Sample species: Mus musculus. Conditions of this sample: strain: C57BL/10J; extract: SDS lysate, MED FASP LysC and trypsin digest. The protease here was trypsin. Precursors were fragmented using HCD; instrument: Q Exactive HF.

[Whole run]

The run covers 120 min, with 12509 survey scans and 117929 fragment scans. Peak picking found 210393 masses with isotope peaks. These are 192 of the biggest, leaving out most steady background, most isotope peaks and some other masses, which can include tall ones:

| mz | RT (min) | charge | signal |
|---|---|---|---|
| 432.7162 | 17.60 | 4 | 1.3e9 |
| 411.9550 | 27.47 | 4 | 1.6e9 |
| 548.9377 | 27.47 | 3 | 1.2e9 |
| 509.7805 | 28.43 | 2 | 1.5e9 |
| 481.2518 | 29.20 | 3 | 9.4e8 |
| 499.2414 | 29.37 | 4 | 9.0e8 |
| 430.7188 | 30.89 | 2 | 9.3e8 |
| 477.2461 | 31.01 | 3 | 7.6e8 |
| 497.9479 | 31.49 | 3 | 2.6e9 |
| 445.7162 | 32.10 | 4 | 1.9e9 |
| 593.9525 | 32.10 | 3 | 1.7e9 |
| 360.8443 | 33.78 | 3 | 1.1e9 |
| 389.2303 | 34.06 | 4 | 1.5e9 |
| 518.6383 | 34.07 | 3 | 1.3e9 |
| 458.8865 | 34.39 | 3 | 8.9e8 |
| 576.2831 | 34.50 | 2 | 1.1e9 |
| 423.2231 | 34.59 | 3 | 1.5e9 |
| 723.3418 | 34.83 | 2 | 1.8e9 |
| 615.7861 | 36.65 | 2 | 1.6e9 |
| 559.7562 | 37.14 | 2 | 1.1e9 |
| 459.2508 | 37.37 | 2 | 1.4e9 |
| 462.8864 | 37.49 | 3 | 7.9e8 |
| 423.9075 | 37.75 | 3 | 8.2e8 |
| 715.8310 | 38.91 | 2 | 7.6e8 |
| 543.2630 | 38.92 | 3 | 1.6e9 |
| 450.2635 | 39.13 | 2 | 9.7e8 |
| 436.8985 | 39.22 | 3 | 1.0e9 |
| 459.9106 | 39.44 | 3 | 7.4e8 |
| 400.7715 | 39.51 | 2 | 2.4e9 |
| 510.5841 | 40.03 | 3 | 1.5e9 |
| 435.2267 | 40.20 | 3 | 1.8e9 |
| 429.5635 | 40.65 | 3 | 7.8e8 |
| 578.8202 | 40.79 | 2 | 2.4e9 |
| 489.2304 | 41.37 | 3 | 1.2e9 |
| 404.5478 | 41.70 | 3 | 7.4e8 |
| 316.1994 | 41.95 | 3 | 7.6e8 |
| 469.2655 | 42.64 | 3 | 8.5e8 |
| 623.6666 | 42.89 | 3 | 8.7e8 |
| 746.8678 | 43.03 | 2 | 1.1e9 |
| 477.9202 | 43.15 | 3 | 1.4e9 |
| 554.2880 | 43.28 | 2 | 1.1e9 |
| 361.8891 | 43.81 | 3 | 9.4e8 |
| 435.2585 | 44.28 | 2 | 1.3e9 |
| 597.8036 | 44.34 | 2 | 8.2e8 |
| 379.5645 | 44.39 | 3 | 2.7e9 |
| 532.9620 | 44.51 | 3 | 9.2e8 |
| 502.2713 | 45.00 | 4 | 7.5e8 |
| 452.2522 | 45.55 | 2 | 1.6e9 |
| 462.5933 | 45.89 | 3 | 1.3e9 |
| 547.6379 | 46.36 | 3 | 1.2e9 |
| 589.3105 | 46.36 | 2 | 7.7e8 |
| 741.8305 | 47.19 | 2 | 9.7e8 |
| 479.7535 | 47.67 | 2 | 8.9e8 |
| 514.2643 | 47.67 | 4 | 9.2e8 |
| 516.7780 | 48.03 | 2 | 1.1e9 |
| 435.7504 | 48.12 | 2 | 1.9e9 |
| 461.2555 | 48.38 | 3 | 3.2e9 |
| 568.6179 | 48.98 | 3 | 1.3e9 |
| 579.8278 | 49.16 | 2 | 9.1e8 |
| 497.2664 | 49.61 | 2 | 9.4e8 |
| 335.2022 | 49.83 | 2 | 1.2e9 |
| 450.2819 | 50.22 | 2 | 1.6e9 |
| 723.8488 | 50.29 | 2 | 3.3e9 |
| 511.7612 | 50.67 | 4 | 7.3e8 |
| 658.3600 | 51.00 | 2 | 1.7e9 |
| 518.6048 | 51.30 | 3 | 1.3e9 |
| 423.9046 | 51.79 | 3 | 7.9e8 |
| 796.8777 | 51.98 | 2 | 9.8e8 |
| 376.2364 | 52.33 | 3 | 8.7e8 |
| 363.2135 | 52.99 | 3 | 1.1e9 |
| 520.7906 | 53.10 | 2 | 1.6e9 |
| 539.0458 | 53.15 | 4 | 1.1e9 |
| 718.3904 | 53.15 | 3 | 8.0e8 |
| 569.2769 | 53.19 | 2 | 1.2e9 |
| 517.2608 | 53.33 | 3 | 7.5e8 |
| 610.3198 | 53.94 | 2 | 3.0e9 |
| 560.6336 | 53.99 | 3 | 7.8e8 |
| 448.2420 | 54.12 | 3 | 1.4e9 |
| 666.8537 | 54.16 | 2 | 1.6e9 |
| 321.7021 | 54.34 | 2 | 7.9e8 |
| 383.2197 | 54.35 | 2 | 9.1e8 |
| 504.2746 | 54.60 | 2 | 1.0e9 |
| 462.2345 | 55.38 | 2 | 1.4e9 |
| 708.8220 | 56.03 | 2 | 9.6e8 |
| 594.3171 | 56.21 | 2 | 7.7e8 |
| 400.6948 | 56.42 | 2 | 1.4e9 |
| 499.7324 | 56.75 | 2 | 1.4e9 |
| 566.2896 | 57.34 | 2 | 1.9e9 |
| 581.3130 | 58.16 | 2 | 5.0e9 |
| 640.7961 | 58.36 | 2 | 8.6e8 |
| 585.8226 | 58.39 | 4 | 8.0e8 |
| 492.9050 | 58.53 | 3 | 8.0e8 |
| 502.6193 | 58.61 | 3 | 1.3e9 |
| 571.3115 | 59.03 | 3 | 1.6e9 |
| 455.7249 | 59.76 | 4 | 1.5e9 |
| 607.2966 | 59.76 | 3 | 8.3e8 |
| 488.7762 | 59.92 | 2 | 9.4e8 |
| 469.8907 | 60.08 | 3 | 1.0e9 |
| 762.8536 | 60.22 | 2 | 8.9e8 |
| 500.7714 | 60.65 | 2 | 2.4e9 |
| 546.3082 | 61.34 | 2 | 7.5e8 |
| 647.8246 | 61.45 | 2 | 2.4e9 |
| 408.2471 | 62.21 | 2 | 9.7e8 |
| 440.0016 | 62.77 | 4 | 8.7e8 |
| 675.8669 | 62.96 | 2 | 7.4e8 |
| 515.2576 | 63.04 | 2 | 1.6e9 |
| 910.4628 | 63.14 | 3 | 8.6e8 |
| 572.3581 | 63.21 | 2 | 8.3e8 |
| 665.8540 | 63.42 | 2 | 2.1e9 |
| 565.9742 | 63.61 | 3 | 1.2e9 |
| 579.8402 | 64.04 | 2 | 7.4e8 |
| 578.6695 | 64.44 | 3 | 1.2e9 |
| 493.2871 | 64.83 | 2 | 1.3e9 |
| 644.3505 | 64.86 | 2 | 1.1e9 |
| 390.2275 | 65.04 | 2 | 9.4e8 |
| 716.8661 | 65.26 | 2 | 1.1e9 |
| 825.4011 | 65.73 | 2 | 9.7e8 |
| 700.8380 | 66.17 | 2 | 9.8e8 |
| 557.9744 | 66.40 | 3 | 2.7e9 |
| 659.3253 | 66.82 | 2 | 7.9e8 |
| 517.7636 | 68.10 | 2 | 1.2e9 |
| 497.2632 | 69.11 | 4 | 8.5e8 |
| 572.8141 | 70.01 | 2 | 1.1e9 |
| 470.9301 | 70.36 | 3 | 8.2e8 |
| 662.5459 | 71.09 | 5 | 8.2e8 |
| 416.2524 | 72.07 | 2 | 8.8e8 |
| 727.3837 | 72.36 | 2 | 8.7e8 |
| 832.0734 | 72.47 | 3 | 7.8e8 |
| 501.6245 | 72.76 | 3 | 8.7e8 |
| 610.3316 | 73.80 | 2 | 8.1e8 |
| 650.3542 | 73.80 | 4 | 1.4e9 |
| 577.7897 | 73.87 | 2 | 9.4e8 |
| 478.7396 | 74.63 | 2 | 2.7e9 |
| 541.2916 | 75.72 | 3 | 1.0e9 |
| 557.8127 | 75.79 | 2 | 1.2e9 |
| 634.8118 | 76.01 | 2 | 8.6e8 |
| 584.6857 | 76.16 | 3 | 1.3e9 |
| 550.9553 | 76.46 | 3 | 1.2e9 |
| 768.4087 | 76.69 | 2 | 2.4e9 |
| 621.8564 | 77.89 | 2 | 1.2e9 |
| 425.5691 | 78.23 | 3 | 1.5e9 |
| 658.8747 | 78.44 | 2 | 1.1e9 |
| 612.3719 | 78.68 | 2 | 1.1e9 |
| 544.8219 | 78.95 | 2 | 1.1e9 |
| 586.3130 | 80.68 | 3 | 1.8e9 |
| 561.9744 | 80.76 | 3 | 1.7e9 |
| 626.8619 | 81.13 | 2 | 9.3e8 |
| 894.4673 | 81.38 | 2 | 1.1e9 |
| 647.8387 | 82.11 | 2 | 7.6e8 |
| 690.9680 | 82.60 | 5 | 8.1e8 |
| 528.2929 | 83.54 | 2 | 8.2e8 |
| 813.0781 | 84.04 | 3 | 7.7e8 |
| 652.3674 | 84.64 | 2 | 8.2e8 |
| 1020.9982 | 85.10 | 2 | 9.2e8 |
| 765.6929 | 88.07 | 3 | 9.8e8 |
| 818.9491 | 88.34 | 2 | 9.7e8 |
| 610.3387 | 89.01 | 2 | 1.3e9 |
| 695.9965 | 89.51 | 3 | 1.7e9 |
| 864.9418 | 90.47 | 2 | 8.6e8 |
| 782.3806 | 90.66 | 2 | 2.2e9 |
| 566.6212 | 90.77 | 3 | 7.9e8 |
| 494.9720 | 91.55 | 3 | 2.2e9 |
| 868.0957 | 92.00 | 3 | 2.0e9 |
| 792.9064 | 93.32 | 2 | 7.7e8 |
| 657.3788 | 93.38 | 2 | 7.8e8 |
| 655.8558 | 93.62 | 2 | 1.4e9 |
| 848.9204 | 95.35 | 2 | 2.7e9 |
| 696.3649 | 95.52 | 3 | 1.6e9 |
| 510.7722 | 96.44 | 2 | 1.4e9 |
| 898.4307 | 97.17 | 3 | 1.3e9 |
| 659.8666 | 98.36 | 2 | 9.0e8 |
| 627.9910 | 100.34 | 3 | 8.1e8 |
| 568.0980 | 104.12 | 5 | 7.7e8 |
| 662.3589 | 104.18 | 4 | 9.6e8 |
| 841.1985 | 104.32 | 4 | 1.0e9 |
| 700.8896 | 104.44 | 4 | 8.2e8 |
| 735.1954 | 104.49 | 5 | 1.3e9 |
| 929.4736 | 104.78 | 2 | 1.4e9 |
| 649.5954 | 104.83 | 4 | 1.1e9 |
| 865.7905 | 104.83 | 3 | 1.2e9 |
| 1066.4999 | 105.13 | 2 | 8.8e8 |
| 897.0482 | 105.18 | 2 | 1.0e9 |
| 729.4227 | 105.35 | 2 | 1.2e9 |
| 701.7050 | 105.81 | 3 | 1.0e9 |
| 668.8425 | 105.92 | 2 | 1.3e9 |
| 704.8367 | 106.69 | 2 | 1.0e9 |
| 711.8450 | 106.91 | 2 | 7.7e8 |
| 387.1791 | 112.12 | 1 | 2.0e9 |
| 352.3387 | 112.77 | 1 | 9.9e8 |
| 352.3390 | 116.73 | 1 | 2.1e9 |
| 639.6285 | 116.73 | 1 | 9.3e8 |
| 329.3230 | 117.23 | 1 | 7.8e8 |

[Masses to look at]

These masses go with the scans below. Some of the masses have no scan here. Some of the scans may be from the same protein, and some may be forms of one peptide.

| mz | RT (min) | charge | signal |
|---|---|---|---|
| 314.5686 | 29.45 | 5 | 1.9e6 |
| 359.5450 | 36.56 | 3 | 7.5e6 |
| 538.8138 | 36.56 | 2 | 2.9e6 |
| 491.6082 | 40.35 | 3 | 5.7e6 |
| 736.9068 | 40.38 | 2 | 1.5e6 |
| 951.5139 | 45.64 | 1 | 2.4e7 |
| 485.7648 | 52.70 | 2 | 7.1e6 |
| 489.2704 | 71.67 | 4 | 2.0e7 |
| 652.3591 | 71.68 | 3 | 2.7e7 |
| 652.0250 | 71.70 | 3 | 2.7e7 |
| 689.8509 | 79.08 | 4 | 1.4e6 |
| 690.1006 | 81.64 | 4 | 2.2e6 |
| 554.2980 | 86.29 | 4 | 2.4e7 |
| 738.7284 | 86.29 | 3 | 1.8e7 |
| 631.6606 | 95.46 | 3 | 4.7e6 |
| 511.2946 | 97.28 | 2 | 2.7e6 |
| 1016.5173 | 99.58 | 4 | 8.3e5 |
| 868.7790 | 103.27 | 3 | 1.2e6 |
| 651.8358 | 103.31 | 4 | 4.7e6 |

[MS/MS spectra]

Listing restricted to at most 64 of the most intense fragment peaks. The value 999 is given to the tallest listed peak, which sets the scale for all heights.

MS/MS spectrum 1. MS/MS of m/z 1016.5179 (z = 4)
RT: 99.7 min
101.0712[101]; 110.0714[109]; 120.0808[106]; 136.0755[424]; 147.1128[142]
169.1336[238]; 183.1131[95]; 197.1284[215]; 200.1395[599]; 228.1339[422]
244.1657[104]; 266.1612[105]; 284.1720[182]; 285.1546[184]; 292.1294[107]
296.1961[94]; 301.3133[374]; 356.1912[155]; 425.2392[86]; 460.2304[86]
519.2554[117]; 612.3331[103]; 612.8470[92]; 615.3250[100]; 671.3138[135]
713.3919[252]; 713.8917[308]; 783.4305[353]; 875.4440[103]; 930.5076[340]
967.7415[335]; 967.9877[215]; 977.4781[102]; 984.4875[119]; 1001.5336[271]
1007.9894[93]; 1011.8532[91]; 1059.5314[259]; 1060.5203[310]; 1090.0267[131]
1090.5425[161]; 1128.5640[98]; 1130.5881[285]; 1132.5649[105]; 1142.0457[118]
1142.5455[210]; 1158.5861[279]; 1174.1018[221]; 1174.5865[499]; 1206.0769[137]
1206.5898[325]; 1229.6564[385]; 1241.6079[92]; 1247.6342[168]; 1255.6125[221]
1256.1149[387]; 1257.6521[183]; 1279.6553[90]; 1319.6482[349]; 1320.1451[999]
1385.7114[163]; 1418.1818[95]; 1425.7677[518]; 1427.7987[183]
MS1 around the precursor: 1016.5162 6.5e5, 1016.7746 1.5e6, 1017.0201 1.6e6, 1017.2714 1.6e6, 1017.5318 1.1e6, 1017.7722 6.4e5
Candidate peptides:
- NLGAYIIDSDHLGHRAYAPGGPAYQPVVEAFGTDILHK [0.90]
Protein: Bifunctional coenzyme A synthase (Coasy, Q9DBL7)
Peak annotations: 147.1128 y1, 284.1720 y2, 783.4305 y7, 930.5076 y8, 1001.5336 y9, 1130.5881 y10, 1229.6564 y11, 615.3250 y11(2+), 1425.7677 y13, 713.3919 y13(2+), 228.1339 b2, 285.1546 b3, 356.1912 b4, 519.2554 b5, 984.4875 b18(2+), 1090.0267 b21(2+), 1174.1018 b23(2+), 1255.6125 b24(2+), 1319.6482 b25(2+), 266.1612 y2-18, 200.1395 a2, 169.1336 int. PV-28, 197.1284 int. PV, 292.1294 int. YQ, 296.1961 int. PVV, 425.2392 int. PVVE, 101.0712 Q immonium, 110.0714 H immonium, 120.0808 F immonium, 136.0755 Y immonium, 713.8917 y13(2+) M+1, 1256.1149 b24(2+) M+1, 1320.1451 b25(2+) M+1

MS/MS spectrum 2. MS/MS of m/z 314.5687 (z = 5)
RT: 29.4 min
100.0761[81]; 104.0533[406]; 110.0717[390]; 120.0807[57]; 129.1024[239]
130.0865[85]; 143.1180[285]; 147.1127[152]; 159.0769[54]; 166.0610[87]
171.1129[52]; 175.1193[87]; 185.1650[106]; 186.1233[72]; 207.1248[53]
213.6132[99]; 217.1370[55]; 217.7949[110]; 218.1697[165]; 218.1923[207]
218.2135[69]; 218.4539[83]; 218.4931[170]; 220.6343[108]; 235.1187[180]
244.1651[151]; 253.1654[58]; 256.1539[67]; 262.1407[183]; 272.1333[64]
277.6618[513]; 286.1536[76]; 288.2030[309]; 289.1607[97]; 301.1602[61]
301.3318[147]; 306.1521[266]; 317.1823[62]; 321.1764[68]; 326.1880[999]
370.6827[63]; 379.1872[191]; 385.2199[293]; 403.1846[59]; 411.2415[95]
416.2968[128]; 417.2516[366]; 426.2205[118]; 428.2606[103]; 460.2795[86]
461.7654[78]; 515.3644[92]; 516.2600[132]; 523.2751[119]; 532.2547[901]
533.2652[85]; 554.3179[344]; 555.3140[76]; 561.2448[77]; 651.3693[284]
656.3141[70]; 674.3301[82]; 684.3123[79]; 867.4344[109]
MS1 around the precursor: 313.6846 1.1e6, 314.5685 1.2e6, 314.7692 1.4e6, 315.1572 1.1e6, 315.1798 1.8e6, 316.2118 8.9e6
Candidate peptides:
- MLRDMTGLPHNRK [0.99]
Protein: Arf-GAP domain and FG repeat-containing protein 1 (Agfg1, Q8K2K6)
Peak annotations: 147.1127 y1, 554.3179 y4, 277.6618 y4(2+), 651.3693 y5, 326.1880 y5(2+), 217.7949 y5(3+), 411.2415 y7(2+), 461.7654 y8(2+), 516.2600 b4, 403.1846 b7(2+), 129.1024 y1-18, 130.0865 y1-17, 217.1370 a2, 385.2199 int. LRD, 104.0533 M immonium, 110.0717 H immonium

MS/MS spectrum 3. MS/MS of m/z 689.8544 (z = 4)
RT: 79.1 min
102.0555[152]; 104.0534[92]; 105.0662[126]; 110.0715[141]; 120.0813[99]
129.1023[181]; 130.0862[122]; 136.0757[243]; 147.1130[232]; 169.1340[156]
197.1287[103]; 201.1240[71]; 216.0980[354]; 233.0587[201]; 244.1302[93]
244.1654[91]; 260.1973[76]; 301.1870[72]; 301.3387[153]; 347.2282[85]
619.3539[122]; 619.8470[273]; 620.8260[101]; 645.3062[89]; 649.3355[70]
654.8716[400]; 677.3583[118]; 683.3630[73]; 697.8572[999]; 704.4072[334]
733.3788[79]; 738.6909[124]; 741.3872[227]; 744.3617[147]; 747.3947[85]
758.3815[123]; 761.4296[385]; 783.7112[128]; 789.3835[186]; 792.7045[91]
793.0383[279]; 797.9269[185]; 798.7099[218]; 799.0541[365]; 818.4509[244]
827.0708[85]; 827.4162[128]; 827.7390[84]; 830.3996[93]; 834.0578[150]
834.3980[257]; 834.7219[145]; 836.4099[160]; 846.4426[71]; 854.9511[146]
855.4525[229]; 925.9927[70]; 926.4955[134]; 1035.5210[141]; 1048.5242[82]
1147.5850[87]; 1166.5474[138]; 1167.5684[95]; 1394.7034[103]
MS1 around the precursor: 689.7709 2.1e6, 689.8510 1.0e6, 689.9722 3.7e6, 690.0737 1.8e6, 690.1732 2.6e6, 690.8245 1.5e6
Candidate peptides:
- SQVSIRYNSMPVPGPNGTILMETHK [0.90]
Protein: High affinity copper uptake protein 1 (Slc31a1, Q8K211)
Peak annotations: 147.1130 y1, 645.3062 y5, 758.3815 y6, 620.8260 y11(2+), 649.3355 y12(2+), 1394.7034 y13, 697.8572 y13(2+), 747.3947 y14(2+), 216.0980 b2, 1035.5210 b9, 1166.5474 b10, 129.1023 y1-18, 130.0862 y1-17, 102.0555 E immonium, 104.0534 M immonium, 110.0715 H immonium, 136.0757 Y immonium

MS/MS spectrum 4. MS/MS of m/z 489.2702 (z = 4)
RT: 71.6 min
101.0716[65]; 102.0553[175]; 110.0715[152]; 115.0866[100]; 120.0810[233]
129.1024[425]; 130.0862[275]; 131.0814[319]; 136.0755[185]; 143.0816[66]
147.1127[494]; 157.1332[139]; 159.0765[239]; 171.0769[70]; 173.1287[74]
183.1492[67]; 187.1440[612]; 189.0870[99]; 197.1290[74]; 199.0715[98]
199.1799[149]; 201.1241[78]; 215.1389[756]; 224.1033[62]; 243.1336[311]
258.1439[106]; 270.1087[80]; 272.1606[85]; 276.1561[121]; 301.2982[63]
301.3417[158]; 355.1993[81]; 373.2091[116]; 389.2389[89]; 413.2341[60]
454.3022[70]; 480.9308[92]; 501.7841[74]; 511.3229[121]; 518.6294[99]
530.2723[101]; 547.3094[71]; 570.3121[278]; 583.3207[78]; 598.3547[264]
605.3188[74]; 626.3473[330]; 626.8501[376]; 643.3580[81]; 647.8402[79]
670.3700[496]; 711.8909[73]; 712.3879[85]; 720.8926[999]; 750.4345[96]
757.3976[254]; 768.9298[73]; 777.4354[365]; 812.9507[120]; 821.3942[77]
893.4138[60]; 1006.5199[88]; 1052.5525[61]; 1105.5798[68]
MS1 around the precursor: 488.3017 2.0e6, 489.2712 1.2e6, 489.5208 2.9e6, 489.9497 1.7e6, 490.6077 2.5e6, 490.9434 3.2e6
Candidate peptides:
- IESALTSLHQRISELEK [0.99]
Protein: Neuronal pentraxin-1 (Nptx1, Q62443)
Peak annotations: 147.1127 y1, 276.1561 y2, 389.2389 y3, 605.3188 y5, 501.7841 y8(2+), 570.3121 y9(2+), 626.8501 y10(2+), 670.3700 y11(2+), 720.8926 y12(2+), 480.9308 y12(3+), 777.4354 y13(2+), 518.6294 y13(3+), 812.9507 y14(2+), 243.1336 b2, 129.1024 y1-18, 130.0862 y1-17, 258.1439 y2-18, 711.8909 y12-18(2+), 768.9298 y13-17(2+), 215.1389 a2, 131.0814 int. SA-28, 159.0765 int. SA, 171.0769 int. TS-18, 173.1287 int. SL-28, 189.0870 int. TS, 201.1241 int. SL, 272.1606 int. SAL, 373.2091 int. SALT, 101.0716 Q immonium, 102.0553 E immonium, 110.0715 H immonium, 712.3879 y12-18(2+) M+1
Likely interfering peptide: LREMLNISGPPLK (3+), giving 454.3022 y4, 511.3229 y5, 530.2723 b4, 598.3547 y6, 643.3580 b5, 757.3976 b6

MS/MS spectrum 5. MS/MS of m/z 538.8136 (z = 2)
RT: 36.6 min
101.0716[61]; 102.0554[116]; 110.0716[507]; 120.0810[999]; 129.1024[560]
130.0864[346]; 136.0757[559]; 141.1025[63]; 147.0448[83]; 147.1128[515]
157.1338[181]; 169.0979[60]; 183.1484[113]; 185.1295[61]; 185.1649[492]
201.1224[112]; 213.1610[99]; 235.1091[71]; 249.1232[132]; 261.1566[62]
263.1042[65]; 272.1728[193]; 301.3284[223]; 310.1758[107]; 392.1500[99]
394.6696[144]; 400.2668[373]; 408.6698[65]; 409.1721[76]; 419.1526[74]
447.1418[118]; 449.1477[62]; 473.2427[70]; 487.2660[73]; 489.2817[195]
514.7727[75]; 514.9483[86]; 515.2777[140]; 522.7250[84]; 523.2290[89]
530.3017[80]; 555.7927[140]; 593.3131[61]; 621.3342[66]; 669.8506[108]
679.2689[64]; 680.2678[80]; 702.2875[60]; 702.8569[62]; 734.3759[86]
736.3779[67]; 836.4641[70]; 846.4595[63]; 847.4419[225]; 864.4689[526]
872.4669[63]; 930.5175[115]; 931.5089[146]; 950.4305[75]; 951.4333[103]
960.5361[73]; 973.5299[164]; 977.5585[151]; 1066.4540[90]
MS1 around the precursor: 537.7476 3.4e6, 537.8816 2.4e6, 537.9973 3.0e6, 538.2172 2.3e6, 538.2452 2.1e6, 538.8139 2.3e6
Candidate peptides:
- VLGSRVFGNK [0.90]
Protein: Bifunctional coenzyme A synthase (Coasy, Q9DBL7)
Peak annotations: 147.1128 y1, 261.1566 y2, 864.4689 y8, 977.5585 y9, 489.2817 y9(2+), 213.1610 b2, 930.5175 b9, 129.1024 y1-18, 130.0864 y1-17, 846.4595 y8-18, 847.4419 y8-17, 960.5361 y9-17, 185.1649 a2, 530.3017 precursor-17(2+), 120.0810 F immonium

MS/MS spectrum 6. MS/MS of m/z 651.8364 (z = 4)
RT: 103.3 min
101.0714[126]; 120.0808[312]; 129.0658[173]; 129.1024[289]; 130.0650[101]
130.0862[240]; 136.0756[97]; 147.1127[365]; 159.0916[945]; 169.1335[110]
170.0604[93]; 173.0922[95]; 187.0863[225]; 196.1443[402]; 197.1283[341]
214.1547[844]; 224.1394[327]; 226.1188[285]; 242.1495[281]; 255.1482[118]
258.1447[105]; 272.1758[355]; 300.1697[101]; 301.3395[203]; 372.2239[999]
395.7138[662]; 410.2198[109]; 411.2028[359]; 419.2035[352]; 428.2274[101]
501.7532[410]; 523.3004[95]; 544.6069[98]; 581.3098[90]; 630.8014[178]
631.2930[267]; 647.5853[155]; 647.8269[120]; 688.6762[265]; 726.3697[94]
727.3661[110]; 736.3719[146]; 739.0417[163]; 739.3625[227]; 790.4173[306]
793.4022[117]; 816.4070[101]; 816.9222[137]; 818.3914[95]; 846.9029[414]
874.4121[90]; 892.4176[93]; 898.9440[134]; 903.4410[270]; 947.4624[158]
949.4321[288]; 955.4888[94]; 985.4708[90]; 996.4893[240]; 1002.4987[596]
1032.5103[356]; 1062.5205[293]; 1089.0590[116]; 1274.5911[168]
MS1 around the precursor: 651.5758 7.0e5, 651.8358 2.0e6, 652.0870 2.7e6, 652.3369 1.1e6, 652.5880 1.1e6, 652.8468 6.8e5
Candidate peptides:
- QIWLGLFDDRSSAIPDFRDPQK [0.90]
Protein: Arf-GAP domain and FG repeat-containing protein 1 (Agfg1, Q8K2K6)
Peak annotations: 147.1127 y1, 372.2239 y3, 790.4173 y6, 395.7138 y6(2+), 1002.4987 y8, 501.7532 y8(2+), 816.4070 y14(2+), 544.6069 y14(3+), 947.4624 y16(2+), 1032.5103 y18(2+), 688.6762 y18(3+), 1089.0590 y19(2+), 726.3697 y19(3+), 242.1495 b2, 428.2274 b3, 129.1024 y1-18, 130.0862 y1-17, 258.1447 y2-17, 985.4708 y8-17, 224.1394 b2-18, 410.2198 b3-18, 411.2028 b3-17, 523.3004 b4-18, 581.3098 b5-17, 736.3719 b13-18(2+), 793.4022 b14-17(2+), 898.9440 b16-18(2+), 101.0714 a1, 214.1547 a2, 226.1188 int. PQ, 272.1758 int. IW-28, 300.1697 int. IW, 419.2035 int. DFR, 120.0808 F immonium, 159.0916 W immonium

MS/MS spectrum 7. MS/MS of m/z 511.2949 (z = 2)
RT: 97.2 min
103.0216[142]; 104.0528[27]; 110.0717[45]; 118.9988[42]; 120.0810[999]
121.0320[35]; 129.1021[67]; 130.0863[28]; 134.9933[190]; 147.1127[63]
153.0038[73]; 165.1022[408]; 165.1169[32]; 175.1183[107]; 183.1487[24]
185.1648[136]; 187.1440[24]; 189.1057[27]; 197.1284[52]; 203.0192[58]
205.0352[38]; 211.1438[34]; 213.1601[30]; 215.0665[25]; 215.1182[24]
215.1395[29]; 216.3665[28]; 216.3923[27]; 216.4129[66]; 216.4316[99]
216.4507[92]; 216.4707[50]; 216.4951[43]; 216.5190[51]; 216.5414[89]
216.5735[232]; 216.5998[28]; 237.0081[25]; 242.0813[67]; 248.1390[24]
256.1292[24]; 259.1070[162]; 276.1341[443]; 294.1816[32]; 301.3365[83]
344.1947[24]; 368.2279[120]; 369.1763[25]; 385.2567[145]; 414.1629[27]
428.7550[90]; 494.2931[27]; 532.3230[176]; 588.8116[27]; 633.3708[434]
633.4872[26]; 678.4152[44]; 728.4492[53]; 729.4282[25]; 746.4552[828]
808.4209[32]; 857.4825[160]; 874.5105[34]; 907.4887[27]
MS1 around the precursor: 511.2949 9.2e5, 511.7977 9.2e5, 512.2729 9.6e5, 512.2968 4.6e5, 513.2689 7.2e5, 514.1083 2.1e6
Candidate peptides:
- FQLTFPLR [0.99]
Protein: Neuronal pentraxin-1 (Nptx1, Q62443)
Peak annotations: 175.1183 y1, 385.2567 y3, 532.3230 y4, 633.3708 y5, 746.4552 y6, 874.5105 y7, 276.1341 b2, 368.2279 y3-17, 728.4492 y6-18, 729.4282 y6-17, 857.4825 y7-17, 428.7550 y7-18(2+), 259.1070 b2-17, 248.1390 a2, 183.1487 int. PL-28, 187.1440 int. LT-28, 197.1284 int. LT-18, 211.1438 int. PL, 215.1395 int. LT, 120.0810 F immonium

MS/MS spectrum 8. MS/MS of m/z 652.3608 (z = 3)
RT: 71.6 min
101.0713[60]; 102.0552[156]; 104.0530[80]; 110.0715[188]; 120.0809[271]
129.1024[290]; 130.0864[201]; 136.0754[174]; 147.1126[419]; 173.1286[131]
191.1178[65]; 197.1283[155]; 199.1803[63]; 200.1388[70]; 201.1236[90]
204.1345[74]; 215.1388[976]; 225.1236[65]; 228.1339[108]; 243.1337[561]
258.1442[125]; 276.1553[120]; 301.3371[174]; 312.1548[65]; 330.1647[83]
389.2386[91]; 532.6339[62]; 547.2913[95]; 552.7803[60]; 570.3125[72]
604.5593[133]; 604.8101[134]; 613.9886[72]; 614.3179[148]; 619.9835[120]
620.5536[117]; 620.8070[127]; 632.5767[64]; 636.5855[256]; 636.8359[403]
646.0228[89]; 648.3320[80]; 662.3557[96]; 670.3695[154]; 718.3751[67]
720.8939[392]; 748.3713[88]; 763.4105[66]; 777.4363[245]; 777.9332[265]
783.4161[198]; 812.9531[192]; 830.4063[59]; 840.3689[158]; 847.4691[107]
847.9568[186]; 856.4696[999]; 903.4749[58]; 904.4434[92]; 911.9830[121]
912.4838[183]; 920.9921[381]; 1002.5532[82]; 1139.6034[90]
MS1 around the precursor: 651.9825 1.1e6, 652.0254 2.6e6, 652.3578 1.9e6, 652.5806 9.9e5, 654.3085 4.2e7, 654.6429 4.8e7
Candidate peptides:
- IESALTSLHQRISELEK picked at isotope +1 [0.99]
Protein: Neuronal pentraxin-1 (Nptx1, Q62443)
Peak annotations: 147.1126 y1, 276.1553 y2, 389.2386 y3, 1002.5532 y8, 570.3125 y9(2+), 670.3695 y11(2+), 720.8939 y12(2+), 777.4363 y13(2+), 812.9531 y14(2+), 856.4696 y15(2+), 920.9921 y16(2+), 243.1337 b2, 330.1647 b3, 783.4161 b14(2+), 129.1024 y1-18, 130.0864 y1-17, 258.1442 y2-18, 847.4691 y15-18(2+), 847.9568 y15-17(2+), 911.9830 y16-18(2+), 912.4838 y16-17(2+), 225.1236 b2-18, 312.1548 b3-18, 215.1388 a2, 646.0228 precursor-18(3+), 173.1286 int. SL-28, 201.1236 int. SL, 101.0713 Q immonium, 102.0552 E immonium, 110.0715 H immonium, 777.9332 y13(2+) M+1

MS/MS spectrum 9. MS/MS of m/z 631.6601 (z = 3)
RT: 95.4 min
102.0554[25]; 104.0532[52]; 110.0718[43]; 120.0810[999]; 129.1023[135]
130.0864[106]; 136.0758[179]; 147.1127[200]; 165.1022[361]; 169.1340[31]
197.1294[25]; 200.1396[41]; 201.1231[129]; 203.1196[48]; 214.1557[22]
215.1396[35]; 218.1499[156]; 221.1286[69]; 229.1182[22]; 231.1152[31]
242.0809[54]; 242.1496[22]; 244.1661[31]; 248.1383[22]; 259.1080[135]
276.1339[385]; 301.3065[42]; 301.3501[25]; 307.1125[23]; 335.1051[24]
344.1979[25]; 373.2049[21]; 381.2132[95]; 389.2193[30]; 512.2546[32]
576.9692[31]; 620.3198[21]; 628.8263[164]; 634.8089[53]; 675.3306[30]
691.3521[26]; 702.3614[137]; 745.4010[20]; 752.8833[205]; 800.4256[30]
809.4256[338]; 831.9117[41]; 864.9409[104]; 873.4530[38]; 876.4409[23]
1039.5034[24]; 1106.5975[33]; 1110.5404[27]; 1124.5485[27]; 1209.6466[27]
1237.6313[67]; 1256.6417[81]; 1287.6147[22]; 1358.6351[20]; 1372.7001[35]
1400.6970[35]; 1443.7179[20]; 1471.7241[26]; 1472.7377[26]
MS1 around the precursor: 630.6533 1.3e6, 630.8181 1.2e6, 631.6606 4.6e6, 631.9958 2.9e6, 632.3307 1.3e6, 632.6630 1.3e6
Candidate peptides:
- FQLTFPLRTNYMYAK [0.99]
Protein: Neuronal pentraxin-1 (Nptx1, Q62443)
Peak annotations: 147.1127 y1, 218.1499 y2, 381.2132 y3, 512.2546 y4, 1256.6417 y10, 628.8263 y10(2+), 702.3614 y11(2+), 752.8833 y12(2+), 809.4256 y13(2+), 873.4530 y14(2+), 276.1339 b2, 389.2193 b3, 129.1023 y1-18, 130.0864 y1-17, 200.1396 y2-18, 201.1231 y2-17, 800.4256 y13-18(2+), 259.1080 b2-17, 248.1383 a2, 197.1294 int. LT-18, 214.1557 int. QL-28, 215.1396 int. LT, 242.1496 int. QL, 745.4010 int. PLRTNY, 104.0532 M immonium, 120.0810 F immonium, 136.0758 Y immonium

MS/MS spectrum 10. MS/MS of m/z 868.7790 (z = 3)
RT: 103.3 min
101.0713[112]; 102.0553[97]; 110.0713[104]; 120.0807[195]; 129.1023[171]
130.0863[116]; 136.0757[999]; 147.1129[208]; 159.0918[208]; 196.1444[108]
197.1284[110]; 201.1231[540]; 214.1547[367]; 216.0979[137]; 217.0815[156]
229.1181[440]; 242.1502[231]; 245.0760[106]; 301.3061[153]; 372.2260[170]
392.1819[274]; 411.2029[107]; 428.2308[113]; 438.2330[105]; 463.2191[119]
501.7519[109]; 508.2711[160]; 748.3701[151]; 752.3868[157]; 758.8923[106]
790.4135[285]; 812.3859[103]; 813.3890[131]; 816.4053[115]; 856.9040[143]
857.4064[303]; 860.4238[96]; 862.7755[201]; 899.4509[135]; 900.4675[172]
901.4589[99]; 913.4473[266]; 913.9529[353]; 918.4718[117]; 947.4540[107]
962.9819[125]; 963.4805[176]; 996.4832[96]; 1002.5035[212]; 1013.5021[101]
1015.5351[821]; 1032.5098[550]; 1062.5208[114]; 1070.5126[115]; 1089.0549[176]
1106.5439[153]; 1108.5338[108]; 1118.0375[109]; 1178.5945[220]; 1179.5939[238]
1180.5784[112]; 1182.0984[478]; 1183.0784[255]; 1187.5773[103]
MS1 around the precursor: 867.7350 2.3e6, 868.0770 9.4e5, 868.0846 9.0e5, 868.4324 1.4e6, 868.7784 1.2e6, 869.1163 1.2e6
The same neutral mass as scan 6, in a different charge state and at about the same time. Recurring here: scan 6's y3, y6, y8, y8(2+), y14(2+), y16(2+), y18(2+) and y19(2+).
Candidate peptides:
- QIWLGLFDDRSSAIPDFRDPQK [0.90]
Protein: Arf-GAP domain and FG repeat-containing protein 1 (Agfg1, Q8K2K6)
Peak annotations: 147.1129 y1, 372.2260 y3, 790.4135 y6, 1002.5035 y8, 501.7519 y8(2+), 758.8923 y13(2+), 816.4053 y14(2+), 947.4540 y16(2+), 1032.5098 y18(2+), 1089.0549 y19(2+), 1182.0984 y20(2+), 242.1502 b2, 428.2308 b3, 129.1023 y1-18, 130.0863 y1-17, 411.2029 b3-17, 1070.5126 b9-18, 899.4509 b16-17(2+), 1108.5338 b19-17(2+), 101.0713 a1, 214.1547 a2, 862.7755 precursor-18(3+), 120.0807 F immonium, 159.0918 W immonium
Likely interfering peptide: DLYANTVLSGGTTMYPGIADRMQK (3+), giving 229.1181 b2, 392.1819 b3, 463.2191 b4, 1015.5351 y9, 1178.5945 y10

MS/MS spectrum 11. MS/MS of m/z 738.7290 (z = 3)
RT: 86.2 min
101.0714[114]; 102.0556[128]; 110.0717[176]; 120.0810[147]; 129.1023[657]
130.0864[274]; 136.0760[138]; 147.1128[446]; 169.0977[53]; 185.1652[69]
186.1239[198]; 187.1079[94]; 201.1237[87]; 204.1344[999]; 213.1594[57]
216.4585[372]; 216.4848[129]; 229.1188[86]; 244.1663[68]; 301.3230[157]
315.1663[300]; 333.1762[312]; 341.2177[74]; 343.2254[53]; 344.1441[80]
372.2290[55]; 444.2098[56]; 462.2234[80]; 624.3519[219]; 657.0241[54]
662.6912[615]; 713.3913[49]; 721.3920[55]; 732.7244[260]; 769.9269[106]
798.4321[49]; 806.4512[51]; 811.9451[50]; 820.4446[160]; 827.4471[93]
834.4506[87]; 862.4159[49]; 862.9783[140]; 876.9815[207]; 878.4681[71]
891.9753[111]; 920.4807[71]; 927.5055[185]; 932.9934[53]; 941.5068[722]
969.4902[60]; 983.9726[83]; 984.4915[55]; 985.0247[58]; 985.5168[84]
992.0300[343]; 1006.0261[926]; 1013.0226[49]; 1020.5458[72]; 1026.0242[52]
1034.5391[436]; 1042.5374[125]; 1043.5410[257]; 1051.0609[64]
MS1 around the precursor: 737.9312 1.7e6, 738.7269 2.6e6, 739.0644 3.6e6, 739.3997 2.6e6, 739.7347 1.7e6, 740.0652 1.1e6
Candidate peptides:
- IDDLERQVLSRVNTLEEGK [0.99]
Protein: Neuronal pentraxin-1 (Nptx1, Q62443)
Peak annotations: 147.1128 y1, 204.1344 y2, 333.1762 y3, 462.2234 y4, 624.3519 y16(3+), 662.6912 y17(3+), 1051.0609 y18(2+), 229.1188 b2, 344.1441 b3, 969.4902 b8, 769.9269 b13(2+), 820.4446 b14(2+), 876.9815 b15(2+), 941.5068 b16(2+), 1006.0261 b17(2+), 1034.5391 b18(2+), 129.1023 y1-18, 130.0864 y1-17, 186.1239 y2-18, 187.1079 y2-17, 315.1663 y3-18, 444.2098 y4-18, 806.4512 y14-17(2+), 927.5055 y16-17(2+), 985.0247 y17-17(2+), 1042.5374 y18-17(2+), 932.9934 b16-17(2+), 1026.0242 b18-17(2+), 201.1237 a2, 732.7244 precursor-18(3+), 185.1652 int. VL-28, 213.1594 int. VL, 341.2177 int. QVL, 101.0714 Q immonium, 102.0556 E immonium

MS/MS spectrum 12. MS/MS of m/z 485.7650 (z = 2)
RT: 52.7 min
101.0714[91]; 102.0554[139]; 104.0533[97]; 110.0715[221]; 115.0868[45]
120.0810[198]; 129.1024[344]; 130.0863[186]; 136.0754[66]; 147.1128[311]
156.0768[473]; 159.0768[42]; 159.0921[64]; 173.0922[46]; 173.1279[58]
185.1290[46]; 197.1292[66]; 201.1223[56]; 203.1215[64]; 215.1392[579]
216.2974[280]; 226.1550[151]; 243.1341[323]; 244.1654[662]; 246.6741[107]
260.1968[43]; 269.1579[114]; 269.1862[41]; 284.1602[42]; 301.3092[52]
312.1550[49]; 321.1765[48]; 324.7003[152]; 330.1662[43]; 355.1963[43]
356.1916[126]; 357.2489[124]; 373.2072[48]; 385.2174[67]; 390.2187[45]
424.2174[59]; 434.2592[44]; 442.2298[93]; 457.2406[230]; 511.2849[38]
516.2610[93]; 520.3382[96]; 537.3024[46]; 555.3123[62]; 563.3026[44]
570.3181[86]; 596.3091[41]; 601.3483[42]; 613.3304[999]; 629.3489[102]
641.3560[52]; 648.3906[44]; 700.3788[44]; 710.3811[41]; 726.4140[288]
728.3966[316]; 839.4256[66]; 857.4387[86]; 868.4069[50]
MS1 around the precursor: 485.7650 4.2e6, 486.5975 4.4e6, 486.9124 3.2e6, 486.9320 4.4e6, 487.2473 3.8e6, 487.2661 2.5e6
Candidate peptides:
- IESALTSLH [0.99]
Protein: Neuronal pentraxin-1 (Nptx1, Q62443)
Peak annotations: 156.0768 y1, 269.1579 y2, 356.1916 y3, 457.2406 y4, 570.3181 y5, 641.3560 y6, 728.3966 y7, 857.4387 y8, 243.1341 b2, 330.1662 b3, 710.3811 y7-18, 839.4256 y8-18, 312.1550 b3-18, 215.1392 a2, 373.2072 int. SALT, 102.0554 E immonium, 110.0715 H immonium

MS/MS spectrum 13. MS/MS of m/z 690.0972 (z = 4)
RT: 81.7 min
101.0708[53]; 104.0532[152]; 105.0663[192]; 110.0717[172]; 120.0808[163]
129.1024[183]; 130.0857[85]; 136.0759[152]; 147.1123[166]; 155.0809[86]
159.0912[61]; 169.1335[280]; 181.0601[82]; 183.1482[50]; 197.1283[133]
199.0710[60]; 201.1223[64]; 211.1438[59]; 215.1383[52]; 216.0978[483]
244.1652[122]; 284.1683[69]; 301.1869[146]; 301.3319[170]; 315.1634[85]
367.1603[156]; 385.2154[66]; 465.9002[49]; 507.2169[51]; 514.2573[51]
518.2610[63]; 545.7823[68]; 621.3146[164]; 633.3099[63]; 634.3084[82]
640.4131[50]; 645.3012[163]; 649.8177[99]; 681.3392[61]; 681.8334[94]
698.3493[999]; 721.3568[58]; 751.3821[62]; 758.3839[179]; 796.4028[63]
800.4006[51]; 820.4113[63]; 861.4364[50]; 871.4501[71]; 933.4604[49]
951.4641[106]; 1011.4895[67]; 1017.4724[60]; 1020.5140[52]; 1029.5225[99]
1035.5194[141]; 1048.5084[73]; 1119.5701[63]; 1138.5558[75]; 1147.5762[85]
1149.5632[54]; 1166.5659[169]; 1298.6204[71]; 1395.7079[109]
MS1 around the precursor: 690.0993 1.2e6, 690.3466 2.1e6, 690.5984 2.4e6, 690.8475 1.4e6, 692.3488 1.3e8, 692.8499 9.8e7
Relative to scan 3, this peptide measures about 0.97 Da heavier. Shared peaks include that scan's b2, b9, b10, y1, y5 and y6. Moved by the same mass, divided by the ion's charge: scan 3's y11(2+) to 621.3146, y12(2+) to 649.8177, y13(2+) to 698.3493.
Candidate peptides:
- SQVSIRYNSMPVPGPN(+0.98)GTILMETHK [0.95]
Protein: High affinity copper uptake protein 1 (Slc31a1, Q8K211)
Peak annotations: 147.1123 y1, 284.1683 y2, 385.2154 y3, 514.2573 y4, 645.3012 y5, 758.3839 y6, 871.4501 y7, 1029.5225 y9, 621.3146 y11(2+), 1298.6204 y12, 649.8177 y12(2+), 1395.7079 y13, 698.3493 y13(2+), 465.9002 y13(3+), 796.4028 y15(2+), 216.0978 b2, 315.1634 b3, 1035.5194 b9, 518.2610 b9(2+), 1166.5659 b10, 681.8334 b12(2+), 129.1024 y1-18, 130.0857 y1-17, 199.0710 b2-17, 721.3568 b13-18(2+), 1048.5084 b20-17(2+), 1138.5558 a10, 155.0809 int. PG, 169.1335 int. PV-28, 197.1283 int. PV, 201.1223 int. SI, 215.1383 int. TI, 367.1603 int. PGPN(+0.98), 101.0708 Q immonium, 104.0532 M immonium, 110.0717 H immonium, 136.0759 Y immonium

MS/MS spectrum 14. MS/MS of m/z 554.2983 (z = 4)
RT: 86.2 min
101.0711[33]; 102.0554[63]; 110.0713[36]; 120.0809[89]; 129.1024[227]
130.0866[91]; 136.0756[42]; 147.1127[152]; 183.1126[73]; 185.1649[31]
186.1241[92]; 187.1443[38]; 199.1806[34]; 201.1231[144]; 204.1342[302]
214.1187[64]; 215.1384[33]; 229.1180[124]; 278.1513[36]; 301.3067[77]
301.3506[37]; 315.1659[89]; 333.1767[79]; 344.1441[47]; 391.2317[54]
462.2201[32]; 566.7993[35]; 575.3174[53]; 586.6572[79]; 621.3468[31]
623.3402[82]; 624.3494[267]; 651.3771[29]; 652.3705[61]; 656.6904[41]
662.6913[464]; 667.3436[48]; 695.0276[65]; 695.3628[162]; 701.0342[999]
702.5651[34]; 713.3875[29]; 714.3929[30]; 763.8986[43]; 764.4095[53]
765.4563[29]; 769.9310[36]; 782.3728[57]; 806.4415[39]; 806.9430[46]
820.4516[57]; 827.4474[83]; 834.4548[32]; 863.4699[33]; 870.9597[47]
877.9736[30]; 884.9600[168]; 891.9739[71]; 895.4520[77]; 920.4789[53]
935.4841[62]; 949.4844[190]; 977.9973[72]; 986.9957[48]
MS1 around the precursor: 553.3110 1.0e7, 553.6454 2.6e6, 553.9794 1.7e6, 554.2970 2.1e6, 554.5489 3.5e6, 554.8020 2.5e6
Same neutral mass as scan 11, at another charge and at about the same time. The peaks in common include that scan's b2, b3, y1, y2, y3, y4, y16(3+) and y17(3+).
Candidate peptides:
- IDDLERQVLSRVNTLEEGK [0.99]
Protein: Neuronal pentraxin-1 (Nptx1, Q62443)
Peak annotations: 147.1127 y1, 204.1342 y2, 333.1767 y3, 462.2201 y4, 566.7993 y10(2+), 623.3402 y11(2+), 586.6572 y15(3+), 624.3494 y16(3+), 662.6913 y17(3+), 701.0342 y18(3+), 229.1180 b2, 344.1441 b3, 129.1024 y1-18, 130.0866 y1-17, 186.1241 y2-18, 315.1659 y3-18, 806.4415 y14-17(2+), 870.9597 y15-17(2+), 201.1231 a2, 187.1443 int. TL-28, 214.1187 int. VN, 215.1384 int. TL, 101.0711 Q immonium, 102.0554 E immonium, 806.9430 y14-17(2+) M+1

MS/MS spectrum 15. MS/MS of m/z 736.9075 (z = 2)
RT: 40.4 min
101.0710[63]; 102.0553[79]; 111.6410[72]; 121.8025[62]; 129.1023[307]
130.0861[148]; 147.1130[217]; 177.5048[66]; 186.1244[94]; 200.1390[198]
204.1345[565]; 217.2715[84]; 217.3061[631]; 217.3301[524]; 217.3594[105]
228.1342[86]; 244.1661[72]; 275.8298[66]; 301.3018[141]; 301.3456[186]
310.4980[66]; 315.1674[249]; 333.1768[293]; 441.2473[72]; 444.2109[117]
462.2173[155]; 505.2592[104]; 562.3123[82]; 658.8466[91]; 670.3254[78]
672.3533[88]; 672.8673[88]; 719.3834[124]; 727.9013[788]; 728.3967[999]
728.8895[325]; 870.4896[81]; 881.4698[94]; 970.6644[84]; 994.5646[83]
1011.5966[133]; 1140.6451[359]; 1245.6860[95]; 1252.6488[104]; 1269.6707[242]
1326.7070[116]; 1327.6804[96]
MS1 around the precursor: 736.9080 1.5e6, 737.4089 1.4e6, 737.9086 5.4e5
Compared with scan 14, the neutral mass is about 741.36 Da lighter. Shared peaks include scan 14's y1, y2, y3 and y4.
Candidate peptides:
- QVLSRVNTLEEGK [0.99]
Protein: Neuronal pentraxin-1 (Nptx1, Q62443)
Peak annotations: 147.1130 y1, 204.1345 y2, 333.1768 y3, 462.2173 y4, 1245.6860 y11, 672.8673 y12(2+), 228.1342 b2, 1011.5966 b9, 1140.6451 b10, 1269.6707 b11, 1326.7070 b12, 129.1023 y1-18, 130.0861 y1-17, 186.1244 y2-18, 315.1674 y3-18, 444.2109 y4-18, 881.4698 b8-17, 441.2473 b8-17(2+), 994.5646 b9-17, 562.3123 b10-17(2+), 1252.6488 b11-17, 101.0710 a1, 200.1390 a2, 727.9013 precursor-18(2+), 728.3967 precursor-17(2+), 102.0553 E immonium

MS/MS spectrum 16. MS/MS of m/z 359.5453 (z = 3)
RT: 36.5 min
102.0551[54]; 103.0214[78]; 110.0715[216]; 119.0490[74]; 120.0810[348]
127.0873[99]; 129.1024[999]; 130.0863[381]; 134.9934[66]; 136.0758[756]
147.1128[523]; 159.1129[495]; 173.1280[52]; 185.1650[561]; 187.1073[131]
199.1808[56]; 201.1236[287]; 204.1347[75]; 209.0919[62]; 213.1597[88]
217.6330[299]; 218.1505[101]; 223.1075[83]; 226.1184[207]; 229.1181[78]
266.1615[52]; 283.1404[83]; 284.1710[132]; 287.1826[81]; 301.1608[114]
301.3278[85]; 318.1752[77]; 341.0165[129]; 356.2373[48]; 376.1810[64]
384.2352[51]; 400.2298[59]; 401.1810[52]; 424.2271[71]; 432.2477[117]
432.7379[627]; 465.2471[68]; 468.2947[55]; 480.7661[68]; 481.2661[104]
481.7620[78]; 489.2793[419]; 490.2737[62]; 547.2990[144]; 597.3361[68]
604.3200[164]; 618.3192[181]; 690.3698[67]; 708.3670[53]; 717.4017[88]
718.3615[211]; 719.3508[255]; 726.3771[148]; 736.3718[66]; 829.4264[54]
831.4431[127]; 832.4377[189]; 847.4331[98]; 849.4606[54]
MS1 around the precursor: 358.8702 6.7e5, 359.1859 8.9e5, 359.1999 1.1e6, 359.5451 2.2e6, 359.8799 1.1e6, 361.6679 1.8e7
Same neutral mass as scan 5, at another charge and at about the same time. The peaks in common include that scan's b2, y1 and y9(2+).
Candidate peptides:
- VLGSRVFGNK [0.99]
Protein: Bifunctional coenzyme A synthase (Coasy, Q9DBL7)
Peak annotations: 147.1128 y1, 318.1752 y3, 465.2471 y4, 432.7379 y8(2+), 489.2793 y9(2+), 213.1597 b2, 129.1024 y1-18, 130.0863 y1-17, 424.2271 y8-17(2+), 480.7661 y9-17(2+), 400.2298 b8-17(2+), 185.1650 a2, 301.1608 int. GSR, 490.2737 int. SRVF, 120.0810 F immonium

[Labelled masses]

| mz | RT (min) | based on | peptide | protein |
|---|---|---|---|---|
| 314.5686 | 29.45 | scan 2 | MLRDMTGLPHNRK | Agfg1 |
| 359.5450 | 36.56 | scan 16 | VLGSRVFGNK | Coasy |
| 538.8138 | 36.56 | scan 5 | VLGSRVFGNK | Coasy |
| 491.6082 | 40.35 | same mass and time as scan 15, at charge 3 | QVLSRVNTLEEGK | Nptx1 |
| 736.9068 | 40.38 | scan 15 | QVLSRVNTLEEGK | Nptx1 |
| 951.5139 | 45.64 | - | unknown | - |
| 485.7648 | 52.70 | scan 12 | IESALTSLH | Nptx1 |
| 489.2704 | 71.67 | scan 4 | IESALTSLHQRISELEK | Nptx1 |
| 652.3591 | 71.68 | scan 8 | IESALTSLHQRISELEK picked at isotope +1 | Nptx1 |
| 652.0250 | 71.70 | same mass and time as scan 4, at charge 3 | IESALTSLHQRISELEK | Nptx1 |
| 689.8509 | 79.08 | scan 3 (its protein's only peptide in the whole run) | SQVSIRYNSMPVPGPNGTILMETHK | Slc31a1 (rests on one peptide) |
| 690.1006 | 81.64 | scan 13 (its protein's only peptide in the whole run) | SQVSIRYNSMPVPGPN(+0.98)GTILMETHK | Slc31a1 (rests on one peptide) |
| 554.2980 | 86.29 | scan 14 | IDDLERQVLSRVNTLEEGK | Nptx1 |
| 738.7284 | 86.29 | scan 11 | IDDLERQVLSRVNTLEEGK | Nptx1 |
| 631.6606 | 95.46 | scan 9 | FQLTFPLRTNYMYAK | Nptx1 |
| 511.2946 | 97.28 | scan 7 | FQLTFPLR | Nptx1 |
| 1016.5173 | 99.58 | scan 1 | NLGAYIIDSDHLGHRAYAPGGPAYQPVVEAFGTDILHK | Coasy |
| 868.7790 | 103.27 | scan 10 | QIWLGLFDDRSSAIPDFRDPQK | Agfg1 |
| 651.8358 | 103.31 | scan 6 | QIWLGLFDDRSSAIPDFRDPQK | Agfg1 |

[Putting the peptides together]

- Scans 1, 5 and 16: 2 peptides of Bifunctional coenzyme A synthase (Coasy, Q9DBL7). These scans cover residues 379-416 and 424-433 of its 563 residues.
- Scans 2, 6 and 10: 2 peptides of Arf-GAP domain and FG repeat-containing protein 1 (Agfg1, Q8K2K6). These scans cover residues 16-28 and 91-112 of its 561 residues.
- Scans 4, 7, 8, 9, 11, 12, 14 and 15: 6 peptides of Neuronal pentraxin-1 (Nptx1, Q62443). These scans cover residues 170-188, 201-217 and 228-242 of its 432 residues.